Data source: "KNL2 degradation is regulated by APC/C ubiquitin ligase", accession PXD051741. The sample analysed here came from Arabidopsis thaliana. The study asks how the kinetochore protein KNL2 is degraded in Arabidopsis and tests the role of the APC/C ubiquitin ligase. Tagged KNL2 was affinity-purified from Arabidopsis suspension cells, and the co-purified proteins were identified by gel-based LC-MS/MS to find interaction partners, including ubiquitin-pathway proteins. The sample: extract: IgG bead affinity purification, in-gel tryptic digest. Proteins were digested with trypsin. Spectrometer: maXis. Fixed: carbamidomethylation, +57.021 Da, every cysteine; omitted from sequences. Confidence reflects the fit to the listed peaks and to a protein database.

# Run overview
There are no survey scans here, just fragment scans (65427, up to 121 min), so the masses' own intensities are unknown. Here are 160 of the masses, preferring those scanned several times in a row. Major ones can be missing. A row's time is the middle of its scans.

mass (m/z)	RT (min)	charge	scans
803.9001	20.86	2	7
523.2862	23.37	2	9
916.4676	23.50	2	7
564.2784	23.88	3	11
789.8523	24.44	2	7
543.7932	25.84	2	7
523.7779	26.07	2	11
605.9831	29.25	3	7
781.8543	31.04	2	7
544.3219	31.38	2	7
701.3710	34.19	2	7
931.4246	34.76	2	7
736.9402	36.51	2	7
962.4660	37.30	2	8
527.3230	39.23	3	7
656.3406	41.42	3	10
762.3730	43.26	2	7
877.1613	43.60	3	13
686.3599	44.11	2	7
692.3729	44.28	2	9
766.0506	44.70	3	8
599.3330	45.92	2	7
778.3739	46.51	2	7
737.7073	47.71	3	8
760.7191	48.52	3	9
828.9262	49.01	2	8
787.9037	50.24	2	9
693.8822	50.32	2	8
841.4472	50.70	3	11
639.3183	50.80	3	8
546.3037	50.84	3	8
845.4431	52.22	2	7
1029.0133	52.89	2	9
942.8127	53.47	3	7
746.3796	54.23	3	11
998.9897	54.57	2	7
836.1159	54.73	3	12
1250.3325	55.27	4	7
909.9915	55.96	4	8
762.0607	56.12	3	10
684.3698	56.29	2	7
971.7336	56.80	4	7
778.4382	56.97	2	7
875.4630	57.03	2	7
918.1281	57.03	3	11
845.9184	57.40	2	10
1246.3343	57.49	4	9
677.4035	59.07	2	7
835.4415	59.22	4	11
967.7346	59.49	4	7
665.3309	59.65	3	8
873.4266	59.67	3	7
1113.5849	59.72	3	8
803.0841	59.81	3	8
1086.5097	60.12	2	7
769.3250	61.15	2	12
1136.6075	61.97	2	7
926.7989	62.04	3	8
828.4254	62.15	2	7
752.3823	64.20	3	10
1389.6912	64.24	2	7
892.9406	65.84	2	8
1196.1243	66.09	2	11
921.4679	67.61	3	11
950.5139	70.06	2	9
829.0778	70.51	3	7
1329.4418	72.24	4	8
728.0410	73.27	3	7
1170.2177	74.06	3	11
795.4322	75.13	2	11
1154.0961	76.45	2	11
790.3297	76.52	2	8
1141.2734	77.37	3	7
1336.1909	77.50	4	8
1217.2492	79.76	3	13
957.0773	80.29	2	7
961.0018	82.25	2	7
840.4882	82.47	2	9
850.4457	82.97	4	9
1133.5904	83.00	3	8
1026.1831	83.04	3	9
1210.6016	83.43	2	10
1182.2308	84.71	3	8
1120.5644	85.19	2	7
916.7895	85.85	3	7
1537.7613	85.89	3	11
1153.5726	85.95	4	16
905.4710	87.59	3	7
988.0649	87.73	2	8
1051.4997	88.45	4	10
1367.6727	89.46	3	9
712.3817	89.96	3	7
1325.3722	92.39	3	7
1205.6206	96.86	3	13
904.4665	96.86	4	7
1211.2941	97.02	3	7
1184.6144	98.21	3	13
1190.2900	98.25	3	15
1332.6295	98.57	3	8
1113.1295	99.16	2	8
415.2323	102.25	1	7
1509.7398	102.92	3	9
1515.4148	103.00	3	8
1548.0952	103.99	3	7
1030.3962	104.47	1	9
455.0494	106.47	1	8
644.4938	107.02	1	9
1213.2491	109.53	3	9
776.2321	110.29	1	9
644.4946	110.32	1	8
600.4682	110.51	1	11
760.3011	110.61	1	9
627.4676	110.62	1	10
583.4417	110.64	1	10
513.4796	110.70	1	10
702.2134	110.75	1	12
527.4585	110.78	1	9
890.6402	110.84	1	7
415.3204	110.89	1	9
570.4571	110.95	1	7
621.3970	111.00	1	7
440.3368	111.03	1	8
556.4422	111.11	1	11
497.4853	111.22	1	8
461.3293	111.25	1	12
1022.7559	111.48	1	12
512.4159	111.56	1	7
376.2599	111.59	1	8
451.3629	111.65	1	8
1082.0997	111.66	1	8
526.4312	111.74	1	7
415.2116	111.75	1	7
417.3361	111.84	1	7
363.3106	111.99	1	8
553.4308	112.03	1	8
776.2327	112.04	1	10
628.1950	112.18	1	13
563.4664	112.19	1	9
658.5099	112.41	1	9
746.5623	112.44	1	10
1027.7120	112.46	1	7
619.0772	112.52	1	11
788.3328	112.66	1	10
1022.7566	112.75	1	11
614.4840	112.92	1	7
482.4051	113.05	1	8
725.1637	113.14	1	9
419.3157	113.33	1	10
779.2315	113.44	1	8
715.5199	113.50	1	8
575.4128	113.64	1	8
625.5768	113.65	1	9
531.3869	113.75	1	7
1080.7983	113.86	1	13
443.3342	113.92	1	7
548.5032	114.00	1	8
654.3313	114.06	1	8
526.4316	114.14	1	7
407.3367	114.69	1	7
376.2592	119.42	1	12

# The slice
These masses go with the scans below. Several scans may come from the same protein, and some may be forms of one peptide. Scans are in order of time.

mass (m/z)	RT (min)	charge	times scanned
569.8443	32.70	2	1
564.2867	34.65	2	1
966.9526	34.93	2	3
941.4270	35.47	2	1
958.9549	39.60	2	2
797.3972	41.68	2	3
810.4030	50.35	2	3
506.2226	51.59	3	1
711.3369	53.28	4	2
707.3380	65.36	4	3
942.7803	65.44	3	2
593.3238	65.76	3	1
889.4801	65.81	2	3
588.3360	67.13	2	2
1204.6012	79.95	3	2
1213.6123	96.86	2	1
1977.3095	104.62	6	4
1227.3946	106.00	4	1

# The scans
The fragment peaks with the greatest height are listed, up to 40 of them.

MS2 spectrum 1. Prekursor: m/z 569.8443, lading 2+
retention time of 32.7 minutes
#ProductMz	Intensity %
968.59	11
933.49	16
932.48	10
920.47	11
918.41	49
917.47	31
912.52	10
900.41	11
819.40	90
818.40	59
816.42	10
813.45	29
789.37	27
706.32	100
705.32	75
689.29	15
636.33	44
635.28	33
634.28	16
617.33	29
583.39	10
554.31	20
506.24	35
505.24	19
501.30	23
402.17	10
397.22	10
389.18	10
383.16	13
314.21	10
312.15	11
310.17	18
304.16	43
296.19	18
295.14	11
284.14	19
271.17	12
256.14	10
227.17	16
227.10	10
Sequences that fit:
* IIVPTNPSAVK	uncertain, 60%
* something unlisted	uncertain, 40%
Source protein: Protein STRICTOSIDINE SYNTHASE-LIKE 12 (SSL12, P94111), if the peptide is right
Explained peaks:
227.17: b2
501.30: y5
813.45: y8
912.52: y9

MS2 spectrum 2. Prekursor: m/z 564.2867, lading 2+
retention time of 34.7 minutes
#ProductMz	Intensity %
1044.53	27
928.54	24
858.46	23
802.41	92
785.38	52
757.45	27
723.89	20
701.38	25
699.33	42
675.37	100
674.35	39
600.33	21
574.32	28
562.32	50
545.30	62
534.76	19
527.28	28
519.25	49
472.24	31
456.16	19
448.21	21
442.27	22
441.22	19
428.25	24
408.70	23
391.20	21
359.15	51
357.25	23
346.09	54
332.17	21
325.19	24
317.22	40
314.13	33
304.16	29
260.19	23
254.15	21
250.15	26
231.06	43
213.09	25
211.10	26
Sequences that fit:
* (+26)-EGIQEQLER	favoured, 75%
* something unlisted	outside chance, 25%
Source protein: ATP synthase subunit alpha, chloroplastic (atpA, P56757), if the peptide is right
Explained peaks:
213.09: b2
304.16: y2
545.30: y4
674.35: y5
785.38: y6-NH3
802.41: y6

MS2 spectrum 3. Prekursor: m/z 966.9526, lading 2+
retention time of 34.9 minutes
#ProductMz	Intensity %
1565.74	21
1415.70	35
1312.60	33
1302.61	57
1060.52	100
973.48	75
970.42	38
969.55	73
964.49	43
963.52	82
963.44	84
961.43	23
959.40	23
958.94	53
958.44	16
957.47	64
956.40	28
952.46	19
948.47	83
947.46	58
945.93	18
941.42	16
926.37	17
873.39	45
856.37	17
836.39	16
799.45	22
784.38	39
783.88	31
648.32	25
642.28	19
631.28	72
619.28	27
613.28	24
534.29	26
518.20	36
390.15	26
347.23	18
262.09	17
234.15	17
Sequences that fit:
* NM(ox)QQLNQSPDIDGELSK	secure, 99%
Source protein: EMB2765 (AXX17_At2g35650, A0A178VV92)
Explained peaks:
234.15: y2
262.09: b2
347.23: y3
390.15: b3
518.20: b4
613.28: b5-H2O
631.28: b5
648.32: y6
856.37: b7-NH3
873.39: b7
958.44: parent-NH3^2
973.48: y9
1060.52: y10
1302.61: y12
1415.70: y13

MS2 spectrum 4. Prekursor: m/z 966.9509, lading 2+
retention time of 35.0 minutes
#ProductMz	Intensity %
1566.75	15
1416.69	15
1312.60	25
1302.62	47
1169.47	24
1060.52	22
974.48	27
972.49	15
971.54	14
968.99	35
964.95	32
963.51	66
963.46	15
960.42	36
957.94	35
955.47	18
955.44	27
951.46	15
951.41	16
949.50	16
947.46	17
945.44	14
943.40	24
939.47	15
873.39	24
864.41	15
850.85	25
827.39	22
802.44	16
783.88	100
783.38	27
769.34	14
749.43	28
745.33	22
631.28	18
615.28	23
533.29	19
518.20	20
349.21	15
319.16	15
Same precursor as scan 3 and at about the same time. Shared peaks include scan 3's b4, b5, b7, y10 and y12.
Sequences that fit:
* NM(ox)QQLNQSPDIDGELSK	probable, 90%
Source protein: EMB2765 (AXX17_At2g35650, A0A178VV92)
Explained peaks:
518.20: b4
533.29: y5
631.28: b5
745.33: b6
873.39: b7
943.40: b8-NH3
955.47: y9-H2O
957.94: parent-H2O^2
960.42: b8
1060.52: y10
1302.62: y12

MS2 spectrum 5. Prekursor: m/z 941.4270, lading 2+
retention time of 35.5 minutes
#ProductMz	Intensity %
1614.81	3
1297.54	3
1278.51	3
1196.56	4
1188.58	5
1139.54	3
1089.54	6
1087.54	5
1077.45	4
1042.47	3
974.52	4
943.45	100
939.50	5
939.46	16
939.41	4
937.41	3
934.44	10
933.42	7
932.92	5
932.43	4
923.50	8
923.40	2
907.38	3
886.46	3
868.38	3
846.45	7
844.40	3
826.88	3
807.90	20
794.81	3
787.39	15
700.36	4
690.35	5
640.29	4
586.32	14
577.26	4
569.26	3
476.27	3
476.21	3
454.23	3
Sequences that fit:
* AGSSEDFTNSVSNPDNIK	probable, 90%
Source protein: Protein STRICTOSIDINE SYNTHASE-LIKE 12 (SSL12, P94111)
Explained peaks:
586.32: y5
700.36: y6
787.39: y7
868.38: y16-H2O^2
886.46: y8
932.43: parent-H2O^2
932.92: parent-NH3^2
933.42: parent-NH3^2 isotope
1077.45: b11-H2O
1087.54: y10
1188.58: y11
1278.51: b13-H2O

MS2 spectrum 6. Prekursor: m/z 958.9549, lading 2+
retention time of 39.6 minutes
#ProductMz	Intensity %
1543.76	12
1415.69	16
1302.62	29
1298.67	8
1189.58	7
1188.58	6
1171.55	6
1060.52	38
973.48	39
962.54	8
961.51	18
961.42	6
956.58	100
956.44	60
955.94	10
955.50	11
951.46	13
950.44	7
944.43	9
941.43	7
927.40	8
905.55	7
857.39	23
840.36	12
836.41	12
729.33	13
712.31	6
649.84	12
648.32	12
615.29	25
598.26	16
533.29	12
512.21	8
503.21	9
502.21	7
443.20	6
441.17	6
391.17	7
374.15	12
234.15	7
Compared with scan 4, the neutral mass is about 15.99 Da lighter. Shared peaks include that scan's y5, y10 and y12. Shifted by that mass: that scan's b4 to 502.21, b5 to 615.29, b6 to 729.33, b7 to 857.39, b8 to 944.43.
Sequences that fit:
* NMQQLNQSPDIDGELSK	secure, 99%
Source protein: EMB2765 (AXX17_At2g35650, A0A178VV92)
Explained peaks:
234.15: y2
374.15: b3
502.21: b4
533.29: y5
598.26: b5-NH3
615.29: b5
648.32: y6
712.31: b6-NH3
729.33: b6
836.41: y15^2
840.36: b7-NH3
857.39: b7
927.40: b8-NH3
944.43: b8
950.44: parent-NH3^2
973.48: y9
1060.52: y10
1171.55: y11-NH3
1188.58: y11
1189.58: y11 isotope
1302.62: y12
1415.69: y13
1543.76: y14

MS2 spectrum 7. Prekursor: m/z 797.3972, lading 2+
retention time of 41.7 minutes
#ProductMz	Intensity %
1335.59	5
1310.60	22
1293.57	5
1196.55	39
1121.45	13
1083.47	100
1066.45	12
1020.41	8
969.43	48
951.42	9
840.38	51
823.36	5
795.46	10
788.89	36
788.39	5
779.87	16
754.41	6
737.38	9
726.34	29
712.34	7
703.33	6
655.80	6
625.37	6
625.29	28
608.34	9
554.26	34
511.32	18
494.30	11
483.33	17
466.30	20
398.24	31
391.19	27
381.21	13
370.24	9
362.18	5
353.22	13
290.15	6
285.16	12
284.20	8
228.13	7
Sequences that fit:
* LGLNLNENTAYTDR	secure, 99%
Source protein: EMB2765 (AXX17_At2g35650, A0A178VV92)
Explained peaks:
228.13: int LN
284.20: b3
285.16: int GLN
290.15: y2
370.24: a4
381.21: b4-NH3
391.19: y3
398.24: b4
483.33: a5
494.30: b5-NH3
511.32: b5
554.26: y4
608.34: b6-NH3
625.29: y5
625.37: b6
655.80: y11^2
703.33: y12-H2O^2
712.34: y12^2
726.34: y6
737.38: b7-NH3
754.41: b7
788.39: parent-H2O^2
788.89: parent-NH3^2
823.36: y7-NH3
840.38: y7
951.42: y8-H2O
969.43: y8
1066.45: y9-NH3
1083.47: y9
1196.55: y10
1293.57: y11-NH3
1310.60: y11

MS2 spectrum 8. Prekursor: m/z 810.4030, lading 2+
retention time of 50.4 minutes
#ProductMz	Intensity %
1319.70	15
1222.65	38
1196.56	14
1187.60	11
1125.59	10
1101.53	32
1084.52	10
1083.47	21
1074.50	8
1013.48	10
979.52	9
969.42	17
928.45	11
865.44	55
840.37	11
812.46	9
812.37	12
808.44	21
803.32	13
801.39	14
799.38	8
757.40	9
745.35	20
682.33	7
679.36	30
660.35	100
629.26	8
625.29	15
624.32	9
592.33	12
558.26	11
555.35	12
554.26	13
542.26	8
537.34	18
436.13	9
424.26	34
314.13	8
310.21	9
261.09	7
Against scan 7, the neutral mass is about 26.01 Da heavier. Shared peaks include scan 7's y4, y5, y7, y8, y9 and y10. Moved by the same mass: that scan's b3 to 310.21, b4 to 424.26, b5 to 537.34.
Sequences that fit:
* (+26)-LGLNLNENTAYTDR	probable, 85%
* something unlisted	outside chance, 15%
Source protein: EMB2765 (AXX17_At2g35650, A0A178VV92)
Explained peaks:
310.21: b3
424.26: b4
537.34: b5
554.26: y4
625.29: y5
801.39: parent-H2O^2
840.37: y7
969.42: y8
1083.47: y9
1196.56: y10

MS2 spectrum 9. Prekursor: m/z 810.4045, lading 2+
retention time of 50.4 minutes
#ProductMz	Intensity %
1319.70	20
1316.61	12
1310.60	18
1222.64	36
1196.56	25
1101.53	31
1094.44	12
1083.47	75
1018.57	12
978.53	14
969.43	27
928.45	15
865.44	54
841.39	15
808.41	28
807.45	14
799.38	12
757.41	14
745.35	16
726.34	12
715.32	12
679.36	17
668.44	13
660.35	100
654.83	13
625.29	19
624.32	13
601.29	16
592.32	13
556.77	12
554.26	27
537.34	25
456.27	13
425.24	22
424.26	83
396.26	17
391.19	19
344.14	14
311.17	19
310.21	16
The same precursor as scan 8 and at about the same time. Shared peaks include that scan's b3, b4, b5, y4, y5, y8, y9 and y10.
Sequences that fit:
* (+26)-LGLNLNENTAYTDR	probable, 90%
Source protein: EMB2765 (AXX17_At2g35650, A0A178VV92)
Explained peaks:
310.21: b3
391.19: y3
396.26: a4
424.26: b4
537.34: b5
554.26: y4
625.29: y5
726.34: y6
969.43: y8
1083.47: y9
1196.56: y10
1310.60: y11

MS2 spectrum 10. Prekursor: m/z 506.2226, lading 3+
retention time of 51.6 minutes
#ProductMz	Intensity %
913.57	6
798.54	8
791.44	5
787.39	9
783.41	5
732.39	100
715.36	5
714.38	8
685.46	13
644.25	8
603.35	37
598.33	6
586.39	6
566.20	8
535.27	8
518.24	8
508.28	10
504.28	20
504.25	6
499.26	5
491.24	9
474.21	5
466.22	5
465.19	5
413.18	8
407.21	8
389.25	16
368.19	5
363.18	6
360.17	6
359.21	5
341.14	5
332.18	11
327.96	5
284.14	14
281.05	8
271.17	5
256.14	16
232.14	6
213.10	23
Sequences that fit: no peptide assigned

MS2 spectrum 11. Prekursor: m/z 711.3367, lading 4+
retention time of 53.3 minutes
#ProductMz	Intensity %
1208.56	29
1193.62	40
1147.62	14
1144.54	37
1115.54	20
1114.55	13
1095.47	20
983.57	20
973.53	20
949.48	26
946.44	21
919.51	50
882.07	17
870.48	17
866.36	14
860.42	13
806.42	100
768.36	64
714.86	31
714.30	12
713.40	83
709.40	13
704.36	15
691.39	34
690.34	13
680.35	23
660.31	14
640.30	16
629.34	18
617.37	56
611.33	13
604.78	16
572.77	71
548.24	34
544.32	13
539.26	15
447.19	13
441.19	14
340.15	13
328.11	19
Sequences that fit:
* VVEEVENSYLVHDVEEM(ox)AHIVDDR	uncertain, 60%
* something unlisted	uncertain, 40%
Source protein: EMB2765 (AXX17_At2g35650, A0A178VV92), if the peptide is right
Explained peaks:
714.30: y12-NH3^2
882.07: y22^3
1144.54: b10-H2O
Likely co-fragmented peptide: LLGYENIPPYLK, charge 2, m/z 710.40; its peaks: y5 617.37, b6 690.34, y8 973.53, y10 1193.62

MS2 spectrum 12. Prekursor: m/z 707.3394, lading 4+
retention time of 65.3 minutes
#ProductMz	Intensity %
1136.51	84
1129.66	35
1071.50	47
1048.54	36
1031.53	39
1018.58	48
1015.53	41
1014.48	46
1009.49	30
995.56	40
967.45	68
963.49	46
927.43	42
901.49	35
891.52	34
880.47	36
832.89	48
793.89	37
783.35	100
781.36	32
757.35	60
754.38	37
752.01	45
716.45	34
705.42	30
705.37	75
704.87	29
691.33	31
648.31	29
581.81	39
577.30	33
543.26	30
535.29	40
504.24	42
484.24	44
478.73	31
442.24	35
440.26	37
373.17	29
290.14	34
Sequences that fit:
* VVEEVENSYLVHDVEEMAHIVDDR	probable, 90%
Source protein: EMB2765 (AXX17_At2g35650, A0A178VV92)
Explained peaks:
290.14: y2
478.73: y8^2
504.24: y4
543.26: y9^2
648.31: y11-H2O^2
691.33: b12-NH3^2
754.38: y6
783.35: y13^2
832.89: y14^2
927.43: b16-NH3^2
1014.48: y17^2
1071.50: y18^2

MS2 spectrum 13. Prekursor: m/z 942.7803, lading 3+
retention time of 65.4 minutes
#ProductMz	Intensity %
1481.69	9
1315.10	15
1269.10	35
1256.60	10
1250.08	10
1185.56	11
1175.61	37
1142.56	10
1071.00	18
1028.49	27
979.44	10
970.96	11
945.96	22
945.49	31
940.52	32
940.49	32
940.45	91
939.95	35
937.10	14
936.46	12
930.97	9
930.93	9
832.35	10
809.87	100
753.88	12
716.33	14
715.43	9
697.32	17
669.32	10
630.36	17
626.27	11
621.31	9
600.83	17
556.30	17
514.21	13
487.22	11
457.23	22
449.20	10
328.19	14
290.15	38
Sequences that fit:
* VVEEVENSYLVHDVEEMAHIVDDR	uncertain, 60%
* something unlisted	uncertain, 40%
Source protein: EMB2765 (AXX17_At2g35650, A0A178VV92), if the peptide is right
Explained peaks:
290.15: y2
328.19: b3
457.23: b4
556.30: b5
937.10: parent-NH3^3
970.96: y16^2
1185.56: y20^2
1250.08: y21^2
1269.10: b22^2

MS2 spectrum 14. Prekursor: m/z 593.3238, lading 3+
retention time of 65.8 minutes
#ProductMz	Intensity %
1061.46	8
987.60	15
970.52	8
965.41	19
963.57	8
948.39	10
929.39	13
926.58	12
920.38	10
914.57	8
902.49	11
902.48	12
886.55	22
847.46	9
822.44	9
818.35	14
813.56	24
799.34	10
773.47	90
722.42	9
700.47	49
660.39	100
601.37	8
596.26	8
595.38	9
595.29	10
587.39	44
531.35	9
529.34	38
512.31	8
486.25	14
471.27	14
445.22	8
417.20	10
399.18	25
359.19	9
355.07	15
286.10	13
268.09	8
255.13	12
Sequences that fit:
* FQGQQNDFILLSLVR	probable, 90%
Source protein: EMB2765 (AXX17_At2g35650, A0A178VV92)
Explained peaks:
587.39: y5
700.47: y6
813.56: y7
818.35: b7
948.39: b8-NH3
965.41: b8
1061.46: b9-NH3

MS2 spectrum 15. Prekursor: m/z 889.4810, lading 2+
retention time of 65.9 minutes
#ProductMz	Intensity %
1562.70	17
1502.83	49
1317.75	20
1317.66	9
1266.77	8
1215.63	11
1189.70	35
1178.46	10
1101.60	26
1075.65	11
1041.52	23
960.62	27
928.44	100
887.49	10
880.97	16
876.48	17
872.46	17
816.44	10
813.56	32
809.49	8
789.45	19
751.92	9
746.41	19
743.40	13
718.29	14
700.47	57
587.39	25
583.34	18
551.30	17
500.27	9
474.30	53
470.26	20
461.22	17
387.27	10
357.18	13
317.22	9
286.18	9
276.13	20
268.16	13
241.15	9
Same neutral mass as scan 14, in a different charge state and at about the same time. Shared peaks include that scan's y5, y6 and y7.
Sequences that fit:
* FQGQQNDFILLSLVR	secure, 99%
Source protein: EMB2765 (AXX17_At2g35650, A0A178VV92)
Explained peaks:
276.13: b2
387.27: y3
461.22: b4
474.30: y4
587.39: y5
700.47: y6
743.40: y13-NH3^2
751.92: y13^2
813.56: y7
880.97: parent-NH3^2
960.62: y8
1075.65: y9
1189.70: y10
1317.75: y11
1502.83: y13

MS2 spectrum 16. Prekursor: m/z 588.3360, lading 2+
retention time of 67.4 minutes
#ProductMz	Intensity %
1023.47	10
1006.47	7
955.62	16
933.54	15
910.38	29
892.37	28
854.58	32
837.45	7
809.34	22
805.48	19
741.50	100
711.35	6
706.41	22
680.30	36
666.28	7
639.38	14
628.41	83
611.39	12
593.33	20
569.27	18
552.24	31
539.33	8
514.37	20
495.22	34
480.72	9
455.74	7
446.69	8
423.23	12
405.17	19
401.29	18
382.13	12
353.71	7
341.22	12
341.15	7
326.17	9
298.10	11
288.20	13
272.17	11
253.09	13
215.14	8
Sequences that fit: not identified
Part of the spectrum fits: HDELGQETLLNLLLR, charge 3, m/z 588.66; its peaks: b2 253.09, y2 288.20, b3 382.13, y3 401.29, b4 495.22, y4 514.37, b5 552.24, y5 628.41, b6 680.30, y6 741.50, b7 809.34, y7 854.58, b8 910.38, y8 955.62, b9 1023.47

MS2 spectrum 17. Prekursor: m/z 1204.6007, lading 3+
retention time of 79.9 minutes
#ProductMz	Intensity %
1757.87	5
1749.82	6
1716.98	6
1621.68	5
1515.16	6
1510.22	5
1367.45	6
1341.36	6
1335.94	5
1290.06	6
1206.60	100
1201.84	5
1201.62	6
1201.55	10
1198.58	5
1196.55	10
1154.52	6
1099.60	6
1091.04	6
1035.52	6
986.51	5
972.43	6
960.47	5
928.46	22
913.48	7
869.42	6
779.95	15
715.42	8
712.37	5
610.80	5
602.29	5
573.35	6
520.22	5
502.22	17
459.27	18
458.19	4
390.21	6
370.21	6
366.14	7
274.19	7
Sequences that fit:
* QSQSAPLTVEEQIMTIYTGTNGYLDGLEIGQVR	probable, 90%
Source protein: ATP synthase subunit alpha, chloroplastic (atpA, P56757)
Explained peaks:
274.19: y2
502.22: b5
928.46: y17^2
1035.52: y19^2
1099.60: y10

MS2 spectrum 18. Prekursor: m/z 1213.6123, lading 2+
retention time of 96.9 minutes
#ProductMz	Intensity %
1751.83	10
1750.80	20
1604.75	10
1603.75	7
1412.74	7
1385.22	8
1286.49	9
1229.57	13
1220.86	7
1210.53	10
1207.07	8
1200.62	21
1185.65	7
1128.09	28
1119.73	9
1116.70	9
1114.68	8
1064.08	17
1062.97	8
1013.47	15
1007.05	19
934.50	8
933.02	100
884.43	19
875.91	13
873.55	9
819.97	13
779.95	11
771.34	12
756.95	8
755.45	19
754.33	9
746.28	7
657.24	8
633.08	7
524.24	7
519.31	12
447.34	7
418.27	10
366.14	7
Sequences that fit: unidentified

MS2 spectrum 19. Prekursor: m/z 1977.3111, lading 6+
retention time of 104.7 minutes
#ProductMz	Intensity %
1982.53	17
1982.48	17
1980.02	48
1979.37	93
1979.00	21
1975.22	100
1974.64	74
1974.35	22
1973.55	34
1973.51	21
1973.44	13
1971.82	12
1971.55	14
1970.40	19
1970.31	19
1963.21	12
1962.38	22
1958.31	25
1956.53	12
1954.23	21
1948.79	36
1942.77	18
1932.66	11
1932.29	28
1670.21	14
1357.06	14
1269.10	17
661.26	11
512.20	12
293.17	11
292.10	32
Sequences that fit: unknown

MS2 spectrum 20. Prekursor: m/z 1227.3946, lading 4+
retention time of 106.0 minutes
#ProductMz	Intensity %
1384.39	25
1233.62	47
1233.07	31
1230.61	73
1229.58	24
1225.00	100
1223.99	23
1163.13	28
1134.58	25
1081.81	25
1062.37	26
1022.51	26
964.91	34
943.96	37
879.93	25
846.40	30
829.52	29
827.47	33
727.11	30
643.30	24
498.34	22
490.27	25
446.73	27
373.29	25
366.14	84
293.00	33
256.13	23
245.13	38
Sequences that fit: no reliable match

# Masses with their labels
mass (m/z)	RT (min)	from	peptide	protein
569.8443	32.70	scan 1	IIVPTNPSAVK (uncertain)	SSL12, if the peptide is right
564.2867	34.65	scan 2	(+26)-EGIQEQLER (uncertain)	atpA, if the peptide is right
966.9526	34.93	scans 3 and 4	NM(ox)QQLNQSPDIDGELSK	EMB2765 (A0A178VV92)
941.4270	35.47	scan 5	AGSSEDFTNSVSNPDNIK	SSL12
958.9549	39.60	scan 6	NMQQLNQSPDIDGELSK	EMB2765 (A0A178VV92)
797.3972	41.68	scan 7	LGLNLNENTAYTDR	EMB2765 (A0A178VV92)
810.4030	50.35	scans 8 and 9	(+26)-LGLNLNENTAYTDR	EMB2765 (A0A178VV92)
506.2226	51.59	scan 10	unknown	-
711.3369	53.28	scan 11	VVEEVENSYLVHDVEEM(ox)AHIVDDR (uncertain)	EMB2765 (A0A178VV92), if the peptide is right
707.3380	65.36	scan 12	VVEEVENSYLVHDVEEMAHIVDDR	EMB2765 (A0A178VV92)
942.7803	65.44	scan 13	VVEEVENSYLVHDVEEMAHIVDDR (uncertain)	EMB2765 (A0A178VV92), if the peptide is right
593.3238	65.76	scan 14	FQGQQNDFILLSLVR	EMB2765 (A0A178VV92)
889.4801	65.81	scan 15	FQGQQNDFILLSLVR	EMB2765 (A0A178VV92)
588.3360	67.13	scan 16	unknown	-
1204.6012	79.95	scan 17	QSQSAPLTVEEQIMTIYTGTNGYLDGLEIGQVR	atpA
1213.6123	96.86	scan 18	unknown	-
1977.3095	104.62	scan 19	unknown	-
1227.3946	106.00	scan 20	unknown	-

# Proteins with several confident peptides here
- Scans 3, 4, 6, 7, 8, 9, 12, 14 and 15: 4 peptides of EMB2765 (AXX17_At2g35650, A0A178VV92). These scans cover residues 1324-1338, 1391-1428 and 1470-1486 of its 1509 residues. Scans 11 and 13 may belong here too.